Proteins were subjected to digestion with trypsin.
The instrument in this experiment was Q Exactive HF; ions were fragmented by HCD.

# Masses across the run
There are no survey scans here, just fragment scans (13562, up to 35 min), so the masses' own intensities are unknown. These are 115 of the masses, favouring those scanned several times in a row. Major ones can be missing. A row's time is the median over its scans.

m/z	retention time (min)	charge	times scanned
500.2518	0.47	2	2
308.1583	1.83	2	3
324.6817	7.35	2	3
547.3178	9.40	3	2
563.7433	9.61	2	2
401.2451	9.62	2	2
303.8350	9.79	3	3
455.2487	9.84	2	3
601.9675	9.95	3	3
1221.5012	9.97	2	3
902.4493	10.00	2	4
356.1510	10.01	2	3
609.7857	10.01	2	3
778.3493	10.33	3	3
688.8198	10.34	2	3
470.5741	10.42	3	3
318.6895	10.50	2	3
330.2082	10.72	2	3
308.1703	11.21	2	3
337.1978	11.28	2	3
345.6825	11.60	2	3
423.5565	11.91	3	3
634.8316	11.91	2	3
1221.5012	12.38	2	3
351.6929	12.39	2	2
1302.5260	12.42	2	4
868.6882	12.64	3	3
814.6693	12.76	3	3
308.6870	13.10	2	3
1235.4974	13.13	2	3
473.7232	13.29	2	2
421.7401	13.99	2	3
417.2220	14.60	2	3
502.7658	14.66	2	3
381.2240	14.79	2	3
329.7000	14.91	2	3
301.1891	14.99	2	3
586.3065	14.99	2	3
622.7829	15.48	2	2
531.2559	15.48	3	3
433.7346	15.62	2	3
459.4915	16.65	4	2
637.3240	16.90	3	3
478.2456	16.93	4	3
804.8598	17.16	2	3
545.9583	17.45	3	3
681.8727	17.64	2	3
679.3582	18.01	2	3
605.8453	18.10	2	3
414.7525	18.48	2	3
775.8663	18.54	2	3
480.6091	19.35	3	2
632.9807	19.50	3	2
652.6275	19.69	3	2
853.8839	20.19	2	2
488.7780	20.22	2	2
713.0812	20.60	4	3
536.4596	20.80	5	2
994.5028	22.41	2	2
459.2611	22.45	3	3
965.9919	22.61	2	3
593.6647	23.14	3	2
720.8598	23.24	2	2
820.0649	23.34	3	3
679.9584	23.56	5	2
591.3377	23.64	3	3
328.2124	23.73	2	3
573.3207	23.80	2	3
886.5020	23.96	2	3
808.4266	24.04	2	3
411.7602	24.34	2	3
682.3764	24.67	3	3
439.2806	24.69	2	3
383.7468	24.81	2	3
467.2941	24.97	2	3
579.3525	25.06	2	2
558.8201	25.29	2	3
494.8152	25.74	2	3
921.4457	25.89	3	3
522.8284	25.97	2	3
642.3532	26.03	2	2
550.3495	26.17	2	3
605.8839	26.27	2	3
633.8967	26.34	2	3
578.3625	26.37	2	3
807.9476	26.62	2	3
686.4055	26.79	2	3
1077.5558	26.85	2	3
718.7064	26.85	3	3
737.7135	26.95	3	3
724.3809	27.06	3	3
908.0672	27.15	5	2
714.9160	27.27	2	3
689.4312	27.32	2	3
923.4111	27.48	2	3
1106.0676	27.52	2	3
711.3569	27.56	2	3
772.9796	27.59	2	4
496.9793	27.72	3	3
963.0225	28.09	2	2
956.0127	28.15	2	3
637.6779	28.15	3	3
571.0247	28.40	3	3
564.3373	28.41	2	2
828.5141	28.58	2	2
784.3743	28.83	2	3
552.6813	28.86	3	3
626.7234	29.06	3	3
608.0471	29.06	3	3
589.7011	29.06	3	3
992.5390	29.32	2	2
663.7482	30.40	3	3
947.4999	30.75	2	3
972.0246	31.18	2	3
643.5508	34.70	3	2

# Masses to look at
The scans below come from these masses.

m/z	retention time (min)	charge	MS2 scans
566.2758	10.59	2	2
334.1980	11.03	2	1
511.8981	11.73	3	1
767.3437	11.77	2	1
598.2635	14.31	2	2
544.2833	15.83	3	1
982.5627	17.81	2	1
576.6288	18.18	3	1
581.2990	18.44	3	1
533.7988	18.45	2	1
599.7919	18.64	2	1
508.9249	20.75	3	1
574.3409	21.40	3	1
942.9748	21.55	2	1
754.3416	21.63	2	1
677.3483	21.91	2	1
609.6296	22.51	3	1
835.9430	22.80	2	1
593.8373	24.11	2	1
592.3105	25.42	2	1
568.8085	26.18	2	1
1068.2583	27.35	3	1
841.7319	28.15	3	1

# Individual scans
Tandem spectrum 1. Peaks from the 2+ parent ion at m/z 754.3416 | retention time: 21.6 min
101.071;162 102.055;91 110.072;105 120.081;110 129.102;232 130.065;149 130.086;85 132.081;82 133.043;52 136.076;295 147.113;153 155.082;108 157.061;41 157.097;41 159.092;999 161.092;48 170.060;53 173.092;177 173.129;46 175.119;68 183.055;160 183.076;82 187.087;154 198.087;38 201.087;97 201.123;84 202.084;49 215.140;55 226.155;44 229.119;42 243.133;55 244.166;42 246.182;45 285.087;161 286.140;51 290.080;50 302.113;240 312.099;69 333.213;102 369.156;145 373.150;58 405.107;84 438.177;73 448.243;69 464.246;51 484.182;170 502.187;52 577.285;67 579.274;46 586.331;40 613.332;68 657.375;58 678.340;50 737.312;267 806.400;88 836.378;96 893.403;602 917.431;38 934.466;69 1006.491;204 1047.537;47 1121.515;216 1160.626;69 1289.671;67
Fragment annotation:
* 147.113 = y1
* 246.182 = y2
* 333.213 = y3
* 448.243 = y4
* 577.285 = y5
* 737.312 = y6
* 369.156 = y6^2
* 836.378 = y7
* 893.403 = y8
* 1006.491 = y9
* 1121.515 = y10
* 201.087 = b2
* 502.187 = b4
* 129.102 = y1-H2O
* 130.086 = y1-NH3
* 183.076 = b2-H2O
* 484.182 = b4-H2O
* 102.055 = a1
* 173.092 = a2
* 157.097 = GV internal
* 201.123 = DL-CO internal
* 229.119 = DL internal
* 286.140 = DLG internal
* 290.080 = C[+57.0215]E internal
* 302.113 = WD internal
* 373.150 = AWD internal
* 405.107 = C[+57.0215]ED internal
* 133.043 = C(cam) immonium
* 159.092 = W immonium
Candidate: EAWDLGVC[+57.0215]EDSVK
Conf.: 0.99

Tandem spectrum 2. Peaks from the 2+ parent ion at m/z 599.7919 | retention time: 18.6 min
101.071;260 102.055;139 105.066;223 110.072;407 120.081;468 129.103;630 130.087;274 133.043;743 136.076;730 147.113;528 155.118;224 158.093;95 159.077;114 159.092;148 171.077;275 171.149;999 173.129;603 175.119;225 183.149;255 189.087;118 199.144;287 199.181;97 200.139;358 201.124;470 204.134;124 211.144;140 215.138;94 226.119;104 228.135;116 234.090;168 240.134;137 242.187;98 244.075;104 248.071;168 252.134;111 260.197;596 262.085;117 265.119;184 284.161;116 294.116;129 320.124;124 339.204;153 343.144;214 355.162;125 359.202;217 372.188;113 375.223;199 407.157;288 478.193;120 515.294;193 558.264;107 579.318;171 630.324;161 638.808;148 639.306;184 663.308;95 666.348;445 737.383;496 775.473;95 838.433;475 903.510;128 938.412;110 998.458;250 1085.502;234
Fragment annotation:
* 147.113 = y1
* 260.197 = y2
* 375.223 = y3
* 579.318 = y5
* 666.348 = y6
* 737.383 = y7
* 838.433 = y8
* 998.458 = y9
* 1085.502 = y10
* 201.124 = b2
* 129.103 = y1-H2O
* 130.087 = y1-NH3
* 242.187 = y2-H2O
* 343.144 = b3-H2O
* 173.129 = a2
* 320.124 = GFN[+0.9840] internal
* 407.157 = SGFN[+0.9840] internal
* 120.081 = F immonium
* 133.043 = C(cam) immonium
Candidate: LSC[+57.0215]TASGFN[+0.9840]IK
Conf.: 0.99

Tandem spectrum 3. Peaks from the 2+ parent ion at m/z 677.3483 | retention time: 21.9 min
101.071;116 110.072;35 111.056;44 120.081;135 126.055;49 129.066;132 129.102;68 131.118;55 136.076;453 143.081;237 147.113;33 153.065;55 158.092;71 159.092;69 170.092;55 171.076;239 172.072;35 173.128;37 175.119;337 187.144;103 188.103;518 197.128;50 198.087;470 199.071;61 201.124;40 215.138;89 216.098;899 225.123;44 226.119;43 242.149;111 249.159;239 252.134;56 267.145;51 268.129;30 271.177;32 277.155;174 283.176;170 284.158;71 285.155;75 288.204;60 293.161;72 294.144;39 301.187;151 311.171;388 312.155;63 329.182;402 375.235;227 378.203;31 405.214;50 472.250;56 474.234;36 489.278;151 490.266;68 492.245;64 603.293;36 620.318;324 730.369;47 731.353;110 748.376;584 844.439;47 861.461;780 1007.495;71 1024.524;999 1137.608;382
Fragment annotation:
* 175.119 = y1
* 861.461 = y7
* 1024.524 = y8
* 1137.608 = y9
* 216.098 = b2
* 329.182 = b3
* 492.245 = b4
* 158.092 = y1-NH3
* 844.439 = y7-NH3
* 1007.495 = y8-NH3
* 198.087 = b2-H2O
* 199.071 = b2-NH3
* 311.171 = b3-H2O
* 312.155 = b3-NH3
* 474.234 = b4-H2O
* 188.103 = a2
* 301.187 = a3
* 187.144 = TL-CO internal
* 197.128 = TL-H2O internal
* 215.138 = TL internal
* 226.119 = PQ internal
* 249.159 = LY-CO internal
* 277.155 = LY internal
* 378.203 = TLY internal
* 101.071 = Q immonium
* 136.076 = Y immonium
Candidate: NTLYPQM[+15.9949]SKVR via the M+1 peak
Conf.: 0.45

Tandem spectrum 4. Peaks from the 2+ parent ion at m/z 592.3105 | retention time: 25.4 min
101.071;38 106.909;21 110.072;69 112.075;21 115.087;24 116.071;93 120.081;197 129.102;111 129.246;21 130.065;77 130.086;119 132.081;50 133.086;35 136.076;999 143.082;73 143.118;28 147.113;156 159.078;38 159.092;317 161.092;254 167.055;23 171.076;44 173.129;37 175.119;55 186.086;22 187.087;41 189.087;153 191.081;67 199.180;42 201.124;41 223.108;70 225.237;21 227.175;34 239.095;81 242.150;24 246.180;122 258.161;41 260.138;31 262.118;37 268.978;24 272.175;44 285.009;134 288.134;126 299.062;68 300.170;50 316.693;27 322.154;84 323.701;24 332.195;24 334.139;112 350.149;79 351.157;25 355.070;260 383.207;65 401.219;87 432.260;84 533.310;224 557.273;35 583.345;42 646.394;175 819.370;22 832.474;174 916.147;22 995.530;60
Fragment annotation:
* 147.113 = y1
* 246.180 = y2
* 432.260 = y3
* 533.310 = y4
* 646.394 = y5
* 323.701 = y5^2
* 832.474 = y6
* 995.530 = y7
* 189.087 = b2
* 129.102 = y1-H2O
* 130.086 = y1-NH3
* 171.076 = b2-H2O
* 334.139 = b3-H2O
* 161.092 = a2
* 260.138 = TW-CO internal
* 272.175 = WI-CO internal
* 288.134 = TW internal
* 300.170 = WI internal
* 322.154 = YW-CO internal
* 350.149 = YW internal
* 383.207 = WIT-H2O internal
* 401.219 = WIT internal
* 136.076 = Y immonium
* 159.092 = W immonium
Candidate: TSYWITWVK
Conf.: 0.99

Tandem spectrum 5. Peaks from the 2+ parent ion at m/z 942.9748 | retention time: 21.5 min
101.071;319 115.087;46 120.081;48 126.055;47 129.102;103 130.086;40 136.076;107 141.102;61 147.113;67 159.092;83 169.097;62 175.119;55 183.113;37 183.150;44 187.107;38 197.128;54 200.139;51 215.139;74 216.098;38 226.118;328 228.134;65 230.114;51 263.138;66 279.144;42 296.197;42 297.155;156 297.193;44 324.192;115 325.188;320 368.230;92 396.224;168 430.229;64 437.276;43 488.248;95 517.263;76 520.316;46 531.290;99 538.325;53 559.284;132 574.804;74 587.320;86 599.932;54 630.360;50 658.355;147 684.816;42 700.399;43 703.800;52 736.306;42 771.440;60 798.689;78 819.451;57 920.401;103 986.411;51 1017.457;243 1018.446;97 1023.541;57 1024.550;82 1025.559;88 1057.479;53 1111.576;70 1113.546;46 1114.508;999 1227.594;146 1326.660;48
Fragment annotation:
* 147.113 = y1
* 920.401 = y7
* 1017.457 = y8
* 1114.508 = y9
* 1227.594 = y10
* 1326.660 = y11
* 169.097 = b2
* 297.155 = b3
* 396.224 = b4
* 559.284 = b5
* 658.355 = b6
* 771.440 = b7
* 129.102 = y1-H2O
* 130.086 = y1-NH3
* 279.144 = b3-H2O
* 141.102 = a2
* 368.230 = a4
* 531.290 = a5
* 630.360 = a6
* 200.139 = QV-CO internal
* 226.118 = PQ internal
* 228.134 = QV internal
* 263.138 = VY internal
* 325.188 = PQV internal
* 488.248 = PQVY internal
* 587.320 = PQVYV internal
* 700.399 = PQVYVL internal
* 101.071 = Q immonium
* 136.076 = Y immonium
Candidate: APQVYVLPPPEEE[+57.0215]MTK
Conf.: 0.20
Competing matches: APQVYVLPPPEE[+57.0215]EMTK, 0.20; APQVYVLPPPE[+57.0215]EEMTK, 0.20; APQVYVLPPPEEEM[+57.0215]TK, 0.10

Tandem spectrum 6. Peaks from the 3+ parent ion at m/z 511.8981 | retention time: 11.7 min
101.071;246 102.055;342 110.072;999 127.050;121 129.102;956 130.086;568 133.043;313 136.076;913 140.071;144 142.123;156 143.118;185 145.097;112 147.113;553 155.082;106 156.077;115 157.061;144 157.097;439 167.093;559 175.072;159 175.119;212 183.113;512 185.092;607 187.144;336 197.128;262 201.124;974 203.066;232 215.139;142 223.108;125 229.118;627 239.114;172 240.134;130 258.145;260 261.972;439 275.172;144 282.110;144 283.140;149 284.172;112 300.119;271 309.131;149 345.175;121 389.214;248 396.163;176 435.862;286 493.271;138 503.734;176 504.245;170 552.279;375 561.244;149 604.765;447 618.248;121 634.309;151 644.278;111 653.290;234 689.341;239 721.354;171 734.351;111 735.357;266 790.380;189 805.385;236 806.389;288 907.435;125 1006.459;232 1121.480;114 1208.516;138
Fragment annotation:
* 147.113 = y1
* 275.172 = y2
* 389.214 = y3
* 552.279 = y4
* 689.341 = y5
* 345.175 = y5^2
* 790.380 = y6
* 1006.459 = y8
* 503.734 = y8^2
* 1121.480 = y9
* 561.244 = y9^2
* 1208.516 = y10
* 604.765 = y10^2
* 653.290 = y11^2
* 435.862 = y11^3
* 229.118 = b2
* 129.102 = y1-H2O
* 130.086 = y1-NH3
* 258.145 = y2-NH3
* 644.278 = y11-H2O^2
* 201.124 = a2
* 157.097 = PS-CO internal
* 175.072 = SD-CO internal
* 185.092 = PS internal
* 203.066 = SD internal
* 239.114 = TH internal
* 282.110 = DPS-H2O internal
* 300.119 = DPS internal
* 101.071 = Q immonium
* 102.055 = E immonium
* 110.072 = H immonium
* 136.076 = Y immonium
Candidate: IDPSDSETHYNQK
Conf.: 0.99

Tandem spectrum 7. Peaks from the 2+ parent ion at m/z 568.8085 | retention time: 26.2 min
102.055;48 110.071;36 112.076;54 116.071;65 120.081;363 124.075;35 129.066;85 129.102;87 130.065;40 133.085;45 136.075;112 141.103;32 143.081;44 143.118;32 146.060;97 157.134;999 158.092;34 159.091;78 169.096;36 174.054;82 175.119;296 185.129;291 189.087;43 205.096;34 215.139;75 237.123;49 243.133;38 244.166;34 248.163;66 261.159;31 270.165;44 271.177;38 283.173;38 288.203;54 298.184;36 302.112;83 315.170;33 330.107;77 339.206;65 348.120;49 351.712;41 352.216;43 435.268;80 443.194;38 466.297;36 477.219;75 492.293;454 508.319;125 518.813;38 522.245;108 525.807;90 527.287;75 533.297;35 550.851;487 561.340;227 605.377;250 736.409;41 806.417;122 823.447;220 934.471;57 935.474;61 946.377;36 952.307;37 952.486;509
Fragment annotation:
* 175.119 = y1
* 288.203 = y2
* 435.268 = y3
* 492.293 = y4
* 605.377 = y5
* 823.447 = y6
* 952.486 = y7
* 185.129 = b2
* 158.092 = y1-NH3
* 271.177 = y2-NH3
* 806.417 = y6-NH3
* 934.471 = y7-H2O
* 157.134 = a2
* 205.096 = GF internal
* 215.139 = LE-CO internal
* 243.133 = LE internal
* 261.159 = FI internal
* 330.107 = EW[+31.9898]-H2O internal
* 348.120 = EW[+31.9898] internal
* 102.055 = E immonium
* 120.081 = F immonium
* 159.091 = W immonium
* 935.474 = y7-H2O 13C
Candidate: ALEW[+31.9898]LGFIR
Conf.: 0.90

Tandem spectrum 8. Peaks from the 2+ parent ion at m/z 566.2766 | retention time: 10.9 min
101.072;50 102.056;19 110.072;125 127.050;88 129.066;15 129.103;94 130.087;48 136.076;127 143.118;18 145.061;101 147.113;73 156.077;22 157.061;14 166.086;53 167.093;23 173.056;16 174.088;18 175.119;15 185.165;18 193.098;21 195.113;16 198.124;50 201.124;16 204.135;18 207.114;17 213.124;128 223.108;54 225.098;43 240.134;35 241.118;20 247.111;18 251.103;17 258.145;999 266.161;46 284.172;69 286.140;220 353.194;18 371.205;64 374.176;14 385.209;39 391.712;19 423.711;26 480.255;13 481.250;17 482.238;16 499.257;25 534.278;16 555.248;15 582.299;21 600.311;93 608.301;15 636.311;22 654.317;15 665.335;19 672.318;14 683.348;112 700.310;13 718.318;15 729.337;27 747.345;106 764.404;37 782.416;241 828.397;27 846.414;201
Fragment annotation:
* 147.113 = y1
* 284.172 = y2
* 371.205 = y3
* 600.311 = y5
* 747.345 = y6
* 374.176 = y6^2
* 846.414 = y7
* 423.711 = y7^2
* 480.255 = y8^2
* 173.056 = b2
* 286.140 = b3
* 385.209 = b4
* 129.103 = y1-H2O
* 130.087 = y1-NH3
* 266.161 = y2-H2O
* 353.194 = y3-H2O
* 481.250 = y4-H2O
* 482.238 = y4-NH3
* 582.299 = y5-H2O
* 683.348 = y6-CH4SO
* 729.337 = y6-H2O
* 782.416 = y7-CH4SO
* 828.397 = y7-H2O
* 391.712 = y7-CH4SO^2
* 145.061 = a2
* 258.145 = a3
* 534.278 = parent-CH4SO^2
* 225.098 = SH internal
* 247.111 = VM[+15.9949] internal
* 101.072 = Q immonium
* 110.072 = H immonium
Candidate: GDIVM[+15.9949]TQSHK
Conf.: 0.99

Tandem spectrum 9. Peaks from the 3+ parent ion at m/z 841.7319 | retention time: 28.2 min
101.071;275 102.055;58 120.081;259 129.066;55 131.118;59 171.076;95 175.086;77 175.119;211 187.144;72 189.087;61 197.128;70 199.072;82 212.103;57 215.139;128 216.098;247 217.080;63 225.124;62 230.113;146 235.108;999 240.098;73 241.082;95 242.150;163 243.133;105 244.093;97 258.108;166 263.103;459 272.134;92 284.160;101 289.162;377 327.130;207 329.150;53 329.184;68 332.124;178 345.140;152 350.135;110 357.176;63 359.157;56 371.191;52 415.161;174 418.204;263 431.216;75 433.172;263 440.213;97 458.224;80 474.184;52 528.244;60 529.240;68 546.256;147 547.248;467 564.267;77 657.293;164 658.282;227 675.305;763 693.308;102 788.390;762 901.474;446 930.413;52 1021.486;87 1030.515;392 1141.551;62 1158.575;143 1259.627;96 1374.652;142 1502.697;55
Fragment annotation:
* 175.119 = y1
* 289.162 = y2
* 418.204 = y3
* 547.248 = y4
* 675.305 = y5
* 788.390 = y6
* 901.474 = y7
* 1030.515 = y8
* 1158.575 = y9
* 1259.627 = y10
* 1374.652 = y11
* 1502.697 = y12
* 263.103 = b2
* 350.135 = b3
* 564.267 = b5
* 693.308 = b6
* 1021.486 = b9
* 272.134 = y2-NH3
* 529.240 = y4-H2O
* 657.293 = y5-H2O
* 658.282 = y5-NH3
* 329.150 = y5-H2O^2
* 1141.551 = y9-NH3
* 332.124 = b3-H2O
* 433.172 = b4-H2O
* 546.256 = b5-H2O
* 235.108 = a2
* 171.076 = ST-H2O internal
* 187.144 = TL-CO internal
* 189.087 = ST internal
* 197.128 = TL-H2O internal
* 212.103 = TQ-H2O internal
* 215.139 = TL internal
* 216.098 = SQ internal
* 225.124 = LE-H2O internal
* 230.113 = TQ internal
* 240.098 = QE-H2O internal
* 242.150 = QL internal
* 243.133 = LE internal
* 244.093 = QD internal
* 258.108 = QE internal
* 327.130 = ESQ-H2O internal
* 329.184 = SQL internal
* 345.140 = ESQ internal
* 357.176 = LQD internal
* 359.157 = TQE internal
* 371.191 = QEL internal
* 431.216 = STLE internal
* 458.224 = LESQ internal
* 474.184 = DTQE internal
* 101.071 = Q immonium
* 102.055 = E immonium
* 120.081 = F immonium
Candidate: DFSTLESQLQDTQELLQEENR
Conf.: 0.99

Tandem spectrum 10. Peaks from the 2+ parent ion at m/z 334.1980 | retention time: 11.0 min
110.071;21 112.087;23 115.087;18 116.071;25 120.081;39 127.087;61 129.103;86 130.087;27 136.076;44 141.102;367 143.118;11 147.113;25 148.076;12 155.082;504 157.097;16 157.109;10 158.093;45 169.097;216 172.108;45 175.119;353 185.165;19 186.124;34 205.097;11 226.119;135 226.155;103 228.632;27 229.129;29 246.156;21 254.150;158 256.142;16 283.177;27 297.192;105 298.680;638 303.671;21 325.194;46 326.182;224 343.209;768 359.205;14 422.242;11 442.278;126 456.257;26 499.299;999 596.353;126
Fragment annotation:
* 175.119 = y1
* 246.156 = y2
* 343.209 = y3
* 442.278 = y4
* 499.299 = y5
* 596.353 = y6
* 298.680 = y6^2
* 169.097 = b2
* 226.119 = b3
* 422.242 = b5
* 157.109 = y1-H2O
* 158.093 = y1-NH3
* 229.129 = y2-NH3
* 326.182 = y3-NH3
* 141.102 = a2
* 325.194 = parent-H2O^2
* 127.087 = PG-CO internal
* 129.103 = GV-CO internal
* 155.082 = PG internal
* 157.097 = GV internal
* 254.150 = PGV internal
* 112.087 = R-NH3 immonium
Candidate: APGVPAR
Conf.: 0.99

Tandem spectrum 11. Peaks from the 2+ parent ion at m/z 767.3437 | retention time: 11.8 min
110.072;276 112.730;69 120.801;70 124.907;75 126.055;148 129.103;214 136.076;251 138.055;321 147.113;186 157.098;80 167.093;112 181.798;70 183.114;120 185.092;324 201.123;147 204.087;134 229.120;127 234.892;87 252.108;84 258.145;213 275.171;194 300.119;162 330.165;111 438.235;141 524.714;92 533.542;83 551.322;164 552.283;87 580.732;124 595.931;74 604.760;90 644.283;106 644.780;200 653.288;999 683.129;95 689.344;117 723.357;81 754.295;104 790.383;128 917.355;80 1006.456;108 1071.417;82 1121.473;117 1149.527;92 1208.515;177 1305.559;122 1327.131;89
The same neutral mass as scan 6, at another charge and at about the same time. The peaks in common include that scan's y4, y5, y6, y8, y9, y10, y10^2 and y11^2.
Fragment annotation:
* 147.113 = y1
* 275.171 = y2
* 552.283 = y4
* 689.344 = y5
* 790.383 = y6
* 1006.456 = y8
* 1121.473 = y9
* 1208.515 = y10
* 604.760 = y10^2
* 1305.559 = y11
* 653.288 = y11^2
* 229.120 = b2
* 129.103 = y1-H2O
* 258.145 = y2-NH3
* 644.283 = y11-H2O^2
* 644.780 = y11-NH3^2
* 201.123 = a2
* 157.098 = PS-CO internal
* 185.092 = PS internal
* 300.119 = DPS internal
* 110.072 = H immonium
* 136.076 = Y immonium
Candidate: IDPSDSETHYNQK
Conf.: 0.99

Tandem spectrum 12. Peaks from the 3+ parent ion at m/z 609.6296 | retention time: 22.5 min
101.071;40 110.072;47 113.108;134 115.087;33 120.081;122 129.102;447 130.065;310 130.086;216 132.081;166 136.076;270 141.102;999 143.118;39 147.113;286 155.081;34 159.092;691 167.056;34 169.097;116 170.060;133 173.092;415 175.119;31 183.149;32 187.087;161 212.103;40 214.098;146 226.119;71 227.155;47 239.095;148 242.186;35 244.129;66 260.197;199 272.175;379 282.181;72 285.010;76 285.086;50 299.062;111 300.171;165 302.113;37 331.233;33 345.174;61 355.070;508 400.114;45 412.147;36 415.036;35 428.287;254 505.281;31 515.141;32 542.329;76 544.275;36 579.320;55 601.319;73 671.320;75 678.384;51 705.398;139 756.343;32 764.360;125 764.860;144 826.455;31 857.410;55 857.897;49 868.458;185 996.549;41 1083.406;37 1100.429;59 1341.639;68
Fragment annotation:
* 147.113 = y1
* 260.197 = y2
* 331.233 = y3
* 428.287 = y4
* 542.329 = y5
* 705.398 = y6
* 868.458 = y7
* 996.549 = y8
* 1341.639 = y11
* 671.320 = y11^2
* 764.360 = y12^2
* 857.410 = y13^2
* 300.171 = b2
* 129.102 = y1-H2O
* 130.086 = y1-NH3
* 242.186 = y2-H2O
* 272.175 = a2
* 282.181 = PAL internal
* 136.076 = Y immonium
* 159.092 = W immonium
* 764.860 = y12^2 13C
Candidate: IWWDDDKYYNPALK
Conf.: 0.99

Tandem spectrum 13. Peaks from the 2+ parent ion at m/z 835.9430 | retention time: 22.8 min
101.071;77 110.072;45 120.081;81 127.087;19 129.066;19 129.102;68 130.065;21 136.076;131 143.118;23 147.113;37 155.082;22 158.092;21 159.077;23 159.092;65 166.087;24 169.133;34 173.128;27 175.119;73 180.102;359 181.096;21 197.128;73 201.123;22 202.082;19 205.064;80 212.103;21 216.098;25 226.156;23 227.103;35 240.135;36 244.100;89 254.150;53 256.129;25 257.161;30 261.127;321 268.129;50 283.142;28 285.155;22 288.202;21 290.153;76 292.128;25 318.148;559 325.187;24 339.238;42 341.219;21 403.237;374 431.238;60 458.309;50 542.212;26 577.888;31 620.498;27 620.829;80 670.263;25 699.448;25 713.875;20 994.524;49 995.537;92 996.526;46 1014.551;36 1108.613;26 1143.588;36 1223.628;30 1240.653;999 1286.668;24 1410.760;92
Fragment annotation:
* 175.119 = y1
* 288.202 = y2
* 458.309 = y4
* 699.448 = y6
* 1014.551 = y8
* 1240.653 = y10
* 620.829 = y10^2
* 1410.760 = y12
* 261.127 = b2
* 318.148 = b3
* 158.092 = y1-NH3
* 1223.628 = y10-NH3
* 197.128 = b2-CH4SO
* 254.150 = b3-CH4SO
* 290.153 = a3
* 205.064 = M[+15.9949]G internal
* 227.103 = PE internal
* 542.212 = PEE[+57.0215]E internal
* 670.263 = PEE[+57.0215]EQ internal
* 101.071 = Q immonium
Candidate: IM[+15.9949]GIPEE[+57.0215]EQIGLLR
Conf.: 0.35
Competing matches: IM[+15.9949]GIPEEE[+57.0215]QIGLLR, 0.35

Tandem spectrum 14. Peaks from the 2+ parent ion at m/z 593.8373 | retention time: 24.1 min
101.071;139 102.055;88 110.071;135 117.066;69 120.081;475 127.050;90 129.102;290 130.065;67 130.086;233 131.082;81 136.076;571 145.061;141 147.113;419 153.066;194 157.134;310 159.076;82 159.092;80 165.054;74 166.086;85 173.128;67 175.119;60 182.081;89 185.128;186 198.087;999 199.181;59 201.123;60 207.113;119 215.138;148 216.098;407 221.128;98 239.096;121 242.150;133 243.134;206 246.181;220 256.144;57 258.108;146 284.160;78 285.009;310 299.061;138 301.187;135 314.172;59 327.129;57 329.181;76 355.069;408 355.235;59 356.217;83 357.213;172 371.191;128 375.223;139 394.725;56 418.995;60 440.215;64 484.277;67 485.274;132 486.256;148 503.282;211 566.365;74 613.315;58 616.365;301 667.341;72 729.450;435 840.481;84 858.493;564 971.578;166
Fragment annotation:
* 147.113 = y1
* 246.181 = y2
* 375.223 = y3
* 503.282 = y4
* 616.365 = y5
* 729.450 = y6
* 858.493 = y7
* 971.578 = y8
* 145.061 = b2
* 216.098 = b3
* 329.181 = b4
* 129.102 = y1-H2O
* 130.086 = y1-NH3
* 357.213 = y3-H2O
* 485.274 = y4-H2O
* 486.256 = y4-NH3
* 840.481 = y7-H2O
* 127.050 = b2-H2O
* 198.087 = b3-H2O
* 440.215 = b5-H2O
* 117.066 = a2
* 301.187 = a4
* 131.082 = SA-CO internal
* 157.134 = AL-CO internal
* 159.076 = SA internal
* 185.128 = AL internal
* 215.138 = LE-CO internal
* 242.150 = LQ internal
* 243.134 = LE internal
* 258.108 = QE internal
* 314.172 = ALE internal
* 355.235 = LLQ internal
* 356.217 = LEL internal
* 371.191 = LQE internal
* 484.277 = ELLQ internal
* 101.071 = Q immonium
* 102.055 = E immonium
Candidate: GSALELLQEVK
Conf.: 0.99

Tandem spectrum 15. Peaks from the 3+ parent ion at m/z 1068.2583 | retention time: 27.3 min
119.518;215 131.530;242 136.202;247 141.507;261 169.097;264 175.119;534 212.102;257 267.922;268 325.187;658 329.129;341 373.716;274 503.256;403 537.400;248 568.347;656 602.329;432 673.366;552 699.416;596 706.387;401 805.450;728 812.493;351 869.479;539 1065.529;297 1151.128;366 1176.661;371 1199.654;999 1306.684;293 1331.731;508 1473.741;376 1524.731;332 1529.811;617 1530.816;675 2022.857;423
Fragment annotation:
* 175.119 = y1
* 699.416 = y6
* 812.493 = y7
* 1331.731 = y12
* 1529.811 = y14
* 1151.128 = y23^2
* 1199.654 = y24^2
* 706.387 = b9
* 805.450 = b10
* 212.102 = GPG internal
* 325.187 = PGAV internal
* 503.256 = PPPGPG internal
* 1530.816 = y14 13C
Candidate: AAPAPGAVAVPPPGPGVAPVPTGVFTDIPISNIR
Conf.: 0.60

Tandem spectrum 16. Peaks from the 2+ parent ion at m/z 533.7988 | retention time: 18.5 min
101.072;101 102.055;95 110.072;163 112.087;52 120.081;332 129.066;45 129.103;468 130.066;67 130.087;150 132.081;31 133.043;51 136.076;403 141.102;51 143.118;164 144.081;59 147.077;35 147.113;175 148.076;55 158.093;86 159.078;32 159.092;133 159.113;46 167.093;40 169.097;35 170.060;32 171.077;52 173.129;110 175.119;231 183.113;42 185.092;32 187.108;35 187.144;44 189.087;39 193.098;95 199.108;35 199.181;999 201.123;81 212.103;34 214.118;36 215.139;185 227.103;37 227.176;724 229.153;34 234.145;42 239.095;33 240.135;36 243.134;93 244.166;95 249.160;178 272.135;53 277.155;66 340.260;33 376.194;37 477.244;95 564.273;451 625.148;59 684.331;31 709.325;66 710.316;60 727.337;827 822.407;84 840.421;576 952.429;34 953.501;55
Fragment annotation:
* 175.119 = y1
* 376.194 = y3
* 477.244 = y4
* 564.273 = y5
* 727.337 = y6
* 840.421 = y7
* 953.501 = y8
* 227.176 = b2
* 340.260 = b3
* 158.093 = y1-NH3
* 272.135 = y2-NH3
* 709.325 = y6-H2O
* 710.316 = y6-NH3
* 822.407 = y7-H2O
* 199.181 = a2
* 171.077 = ST-H2O internal
* 189.087 = ST internal
* 249.160 = IY-CO internal
* 277.155 = IY internal
* 112.087 = R-NH3 immonium
* 136.076 = Y immonium
Candidate: LLIYSTSNR
Conf.: 0.75

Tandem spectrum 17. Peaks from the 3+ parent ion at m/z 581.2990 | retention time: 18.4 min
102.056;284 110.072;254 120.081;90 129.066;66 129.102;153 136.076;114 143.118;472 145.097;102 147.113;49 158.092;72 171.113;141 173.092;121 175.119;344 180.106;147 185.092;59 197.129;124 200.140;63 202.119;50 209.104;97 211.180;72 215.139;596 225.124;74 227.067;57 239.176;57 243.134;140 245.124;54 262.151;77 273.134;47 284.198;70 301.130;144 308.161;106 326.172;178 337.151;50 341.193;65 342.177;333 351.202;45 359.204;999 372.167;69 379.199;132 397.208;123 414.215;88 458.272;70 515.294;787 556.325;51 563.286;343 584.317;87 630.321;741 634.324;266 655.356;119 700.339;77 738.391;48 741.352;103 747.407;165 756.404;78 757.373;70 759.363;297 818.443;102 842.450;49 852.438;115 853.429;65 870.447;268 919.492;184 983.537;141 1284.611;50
Fragment annotation: nothing assigned
Candidate: no confident match

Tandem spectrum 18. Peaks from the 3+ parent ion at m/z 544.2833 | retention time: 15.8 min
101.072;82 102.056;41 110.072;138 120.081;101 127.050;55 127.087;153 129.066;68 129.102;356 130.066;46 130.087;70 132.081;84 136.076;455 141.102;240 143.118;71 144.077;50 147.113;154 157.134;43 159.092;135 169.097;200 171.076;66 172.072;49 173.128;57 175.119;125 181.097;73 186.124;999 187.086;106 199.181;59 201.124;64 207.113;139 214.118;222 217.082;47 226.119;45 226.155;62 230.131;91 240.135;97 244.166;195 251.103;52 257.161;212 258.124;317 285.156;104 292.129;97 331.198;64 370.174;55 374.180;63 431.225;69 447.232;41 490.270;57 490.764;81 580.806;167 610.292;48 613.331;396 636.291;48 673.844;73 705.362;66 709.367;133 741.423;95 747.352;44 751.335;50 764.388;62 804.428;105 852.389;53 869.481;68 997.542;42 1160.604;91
Fragment annotation:
* 147.113 = y1
* 244.166 = y2
* 331.198 = y3
* 230.131 = y4^2
* 613.331 = y6
* 741.423 = y7
* 869.481 = y8
* 997.542 = y9
* 1160.604 = y10
* 580.806 = y10^2
* 673.844 = y11^2
* 709.367 = y12^2
* 214.118 = b2
* 285.156 = b3
* 129.102 = y1-H2O
* 130.087 = y1-NH3
* 226.155 = y2-H2O
* 490.270 = y9-H2O^2
* 490.764 = y9-NH3^2
* 186.124 = a2
* 257.161 = a3
* 258.124 = AW internal
* 292.129 = YQ internal
* 370.174 = PGQS internal
* 101.072 = Q immonium
* 136.076 = Y immonium
* 159.092 = W immonium
Candidate: NVAWYQQKPGQSPK
Conf.: 0.99

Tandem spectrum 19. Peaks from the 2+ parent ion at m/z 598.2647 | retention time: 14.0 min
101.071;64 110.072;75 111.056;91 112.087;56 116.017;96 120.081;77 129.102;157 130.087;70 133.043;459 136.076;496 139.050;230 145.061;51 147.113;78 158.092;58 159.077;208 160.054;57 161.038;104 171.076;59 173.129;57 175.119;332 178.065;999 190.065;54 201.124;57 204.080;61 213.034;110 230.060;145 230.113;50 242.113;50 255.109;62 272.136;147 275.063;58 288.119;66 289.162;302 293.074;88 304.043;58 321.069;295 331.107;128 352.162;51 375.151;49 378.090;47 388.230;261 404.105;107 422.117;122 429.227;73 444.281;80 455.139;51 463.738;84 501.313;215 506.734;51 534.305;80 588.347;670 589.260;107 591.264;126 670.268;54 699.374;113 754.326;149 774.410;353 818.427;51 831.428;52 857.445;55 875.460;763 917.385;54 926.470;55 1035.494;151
Fragment annotation:
* 175.119 = y1
* 289.162 = y2
* 388.230 = y3
* 501.313 = y4
* 588.347 = y5
* 774.410 = y6
* 875.460 = y7
* 1035.494 = y8
* 321.069 = b2
* 422.117 = b3
* 158.092 = y1-NH3
* 272.136 = y2-NH3
* 857.445 = y7-H2O
* 429.227 = y7-H2O^2
* 404.105 = b3-H2O
* 133.043 = a1
* 293.074 = a2
* 589.260 = parent-H2O^2
* 173.129 = SL-CO internal
* 201.124 = SL internal
* 288.119 = TE[+57.0215] internal
* 375.151 = TE[+57.0215]S internal
* 112.087 = R-NH3 immonium
Candidate: C[+57.0215]C[+57.0215]TE[+57.0215]SLVNR
Conf.: 0.90

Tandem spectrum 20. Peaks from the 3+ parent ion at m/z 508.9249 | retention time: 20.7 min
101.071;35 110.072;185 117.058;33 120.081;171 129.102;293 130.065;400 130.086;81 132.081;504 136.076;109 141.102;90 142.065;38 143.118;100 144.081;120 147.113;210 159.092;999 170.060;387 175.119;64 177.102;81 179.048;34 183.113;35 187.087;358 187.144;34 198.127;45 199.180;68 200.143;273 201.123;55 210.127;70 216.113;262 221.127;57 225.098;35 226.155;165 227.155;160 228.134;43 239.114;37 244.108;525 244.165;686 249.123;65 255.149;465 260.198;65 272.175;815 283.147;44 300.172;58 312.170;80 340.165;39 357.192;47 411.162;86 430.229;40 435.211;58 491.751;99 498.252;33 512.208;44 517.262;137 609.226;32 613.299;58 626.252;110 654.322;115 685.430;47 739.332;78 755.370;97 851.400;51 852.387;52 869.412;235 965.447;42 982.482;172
Fragment annotation:
* 147.113 = y1
* 244.165 = y2
* 430.229 = y4
* 517.262 = y5
* 654.322 = y6
* 755.370 = y7
* 869.412 = y8
* 435.211 = y8^2
* 491.751 = y9^2
* 613.299 = y11^2
* 300.172 = b2
* 357.192 = b3
* 129.102 = y1-H2O
* 130.086 = y1-NH3
* 226.155 = y2-H2O
* 851.400 = y8-H2O
* 852.387 = y8-NH3
* 272.175 = a2
* 216.113 = GW-CO internal
* 225.098 = HS internal
* 228.134 = IN internal
* 239.114 = TH internal
* 244.108 = GW internal
* 411.162 = HSGE internal
* 110.072 = H immonium
* 159.092 = W immonium
Candidate: WIGWINTHSGEPK
Conf.: 0.99

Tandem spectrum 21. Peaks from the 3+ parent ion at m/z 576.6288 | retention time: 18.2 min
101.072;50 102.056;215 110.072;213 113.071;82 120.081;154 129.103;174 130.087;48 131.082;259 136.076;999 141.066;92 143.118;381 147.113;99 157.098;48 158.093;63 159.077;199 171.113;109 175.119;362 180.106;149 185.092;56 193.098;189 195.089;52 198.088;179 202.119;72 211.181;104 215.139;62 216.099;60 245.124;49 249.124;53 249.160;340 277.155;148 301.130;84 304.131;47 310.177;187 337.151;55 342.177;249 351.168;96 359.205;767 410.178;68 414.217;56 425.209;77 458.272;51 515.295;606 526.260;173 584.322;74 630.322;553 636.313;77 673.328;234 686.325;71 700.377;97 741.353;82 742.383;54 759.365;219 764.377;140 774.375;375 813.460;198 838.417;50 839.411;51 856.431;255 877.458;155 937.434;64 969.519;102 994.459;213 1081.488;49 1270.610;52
Fragment annotation:
* 175.119 = y1
* 359.205 = y3
* 180.106 = y3^2
* 458.272 = y4
* 515.295 = y5
* 630.322 = y6
* 759.365 = y7
* 171.113 = b2
* 584.322 = b5
* 742.383 = b7
* 856.431 = b8
* 969.519 = b9
* 1270.610 = b12
* 158.093 = y1-NH3
* 245.124 = y2-NH3
* 342.177 = y3-NH3
* 741.353 = y7-H2O
* 838.417 = b8-H2O
* 839.411 = b8-NH3
* 143.118 = a2
* 129.103 = GV-CO internal
* 131.082 = GT-CO internal
* 141.066 = GT-H2O internal
* 157.098 = GV internal
* 159.077 = GT internal
* 185.092 = PS internal
* 195.089 = HG internal
* 198.088 = TN-H2O internal
* 216.099 = TN internal
* 249.160 = IY-CO internal
* 277.155 = IY internal
* 301.130 = YH internal
* 410.178 = HGTN internal
* 414.217 = IYH internal
* 102.056 = E immonium
* 110.072 = H immonium
* 136.076 = Y immonium
Candidate: GLIYHGTNLEDGVPSR
Conf.: 0.99

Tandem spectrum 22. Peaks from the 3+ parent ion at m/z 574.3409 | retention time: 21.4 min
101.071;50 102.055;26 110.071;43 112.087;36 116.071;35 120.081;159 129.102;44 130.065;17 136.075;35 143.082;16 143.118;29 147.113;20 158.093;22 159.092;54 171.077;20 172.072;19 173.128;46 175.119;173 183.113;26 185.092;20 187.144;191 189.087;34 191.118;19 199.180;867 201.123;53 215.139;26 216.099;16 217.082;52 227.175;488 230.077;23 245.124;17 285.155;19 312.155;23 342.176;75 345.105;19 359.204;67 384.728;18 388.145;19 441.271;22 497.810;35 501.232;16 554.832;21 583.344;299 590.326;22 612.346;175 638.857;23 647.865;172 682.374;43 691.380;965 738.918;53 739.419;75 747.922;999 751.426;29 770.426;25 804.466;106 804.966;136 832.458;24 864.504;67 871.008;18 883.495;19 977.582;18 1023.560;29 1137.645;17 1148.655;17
Fragment annotation:
* 175.119 = y1
* 359.204 = y3
* 612.346 = y6
* 384.728 = y7^2
* 441.271 = y8^2
* 497.810 = y9^2
* 554.832 = y10^2
* 583.344 = y11^2
* 647.865 = y12^2
* 691.380 = y13^2
* 747.922 = y14^2
* 804.466 = y15^2
* 227.175 = b2
* 158.093 = y1-NH3
* 245.124 = y2-NH3
* 342.176 = y3-NH3
* 751.426 = y7-NH3
* 864.504 = y8-NH3
* 977.582 = y9-NH3
* 1148.655 = y11-NH3
* 638.857 = y12-H2O^2
* 682.374 = y13-H2O^2
* 738.918 = y14-H2O^2
* 199.180 = a2
* 172.072 = GN internal
* 173.128 = IS-CO internal
* 183.113 = IS-H2O internal
* 185.092 = PS internal
* 189.087 = SE-CO internal
* 201.123 = IS internal
* 217.082 = SE internal
* 285.155 = GNL internal
* 388.145 = SEGN internal
* 102.055 = E immonium
* 112.087 = R-NH3 immonium
* 739.419 = y14-H2O^2 13C
* 804.966 = y15^2 13C
Candidate: LLISEGNLLRPGVPSR
Conf.: 0.75

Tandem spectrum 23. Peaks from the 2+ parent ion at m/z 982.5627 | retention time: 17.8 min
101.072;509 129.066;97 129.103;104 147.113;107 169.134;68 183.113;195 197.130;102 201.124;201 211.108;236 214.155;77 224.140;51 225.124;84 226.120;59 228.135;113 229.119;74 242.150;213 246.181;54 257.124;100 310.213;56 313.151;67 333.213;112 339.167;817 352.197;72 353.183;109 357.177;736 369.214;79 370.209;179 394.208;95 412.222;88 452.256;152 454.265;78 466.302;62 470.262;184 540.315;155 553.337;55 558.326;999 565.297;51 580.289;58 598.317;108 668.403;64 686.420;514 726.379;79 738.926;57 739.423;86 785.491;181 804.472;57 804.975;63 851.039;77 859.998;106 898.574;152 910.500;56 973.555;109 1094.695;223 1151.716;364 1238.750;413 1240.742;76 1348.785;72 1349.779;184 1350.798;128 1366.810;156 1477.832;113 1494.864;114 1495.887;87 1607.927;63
Fragment annotation:
* 147.113 = y1
* 246.181 = y2
* 333.213 = y3
* 558.326 = y6
* 686.420 = y7
* 785.491 = y8
* 898.574 = y9
* 1094.695 = y11
* 1151.716 = y12
* 1238.750 = y13
* 1366.810 = y14
* 1494.864 = y15
* 804.472 = y16^2
* 229.119 = b2
* 357.177 = b3
* 470.262 = b4
* 598.317 = b5
* 726.379 = b6
* 129.103 = y1-H2O
* 540.315 = y6-H2O
* 1348.785 = y14-H2O
* 1349.779 = y14-NH3
* 1477.832 = y15-NH3
* 738.926 = y15-H2O^2
* 739.423 = y15-NH3^2
* 859.998 = y17-NH3^2
* 211.108 = b2-H2O
* 339.167 = b3-H2O
* 201.124 = a2
* 973.555 = parent-H2O^2
* 129.066 = GA internal
* 169.134 = PV-CO internal
* 197.130 = PV internal
* 214.155 = QL-CO internal
* 226.120 = PGA internal
* 228.135 = VQ internal
* 242.150 = QL internal
* 257.124 = QQ internal
* 310.213 = PVL internal
* 313.151 = PGAS internal
* 370.209 = QLQ internal
* 412.222 = PGASV internal
* 101.072 = Q immonium
* 804.975 = y16^2 13C
Candidate: EVQLQQSGPVLVKPGASVK
Conf.: 0.99

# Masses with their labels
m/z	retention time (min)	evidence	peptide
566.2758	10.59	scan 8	GDIVM[+15.9949]TQSHK
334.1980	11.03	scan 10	APGVPAR
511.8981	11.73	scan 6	IDPSDSETHYNQK
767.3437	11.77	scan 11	IDPSDSETHYNQK
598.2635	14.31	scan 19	C[+57.0215]C[+57.0215]TE[+57.0215]SLVNR
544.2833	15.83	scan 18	NVAWYQQKPGQSPK
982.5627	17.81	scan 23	EVQLQQSGPVLVKPGASVK
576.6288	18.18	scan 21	GLIYHGTNLEDGVPSR
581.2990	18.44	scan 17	unassigned
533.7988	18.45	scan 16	LLIYSTSNR (uncertain)
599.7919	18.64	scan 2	LSC[+57.0215]TASGFN[+0.9840]IK
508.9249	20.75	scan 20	WIGWINTHSGEPK
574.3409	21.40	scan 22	LLISEGNLLRPGVPSR (uncertain)
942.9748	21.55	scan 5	APQVYVLPPPEEE[+57.0215]MTK (only a guess)
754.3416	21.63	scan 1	EAWDLGVC[+57.0215]EDSVK
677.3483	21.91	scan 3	NTLYPQM[+15.9949]SKVR via the M+1 peak (only a guess)
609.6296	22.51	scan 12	IWWDDDKYYNPALK
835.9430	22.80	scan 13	IM[+15.9949]GIPEE[+57.0215]EQIGLLR (only a guess)
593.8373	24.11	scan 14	GSALELLQEVK
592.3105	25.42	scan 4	TSYWITWVK
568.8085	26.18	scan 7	ALEW[+31.9898]LGFIR
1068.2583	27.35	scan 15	AAPAPGAVAVPPPGPGVAPVPTGVFTDIPISNIR (uncertain)
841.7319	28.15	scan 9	DFSTLESQLQDTQELLQEENR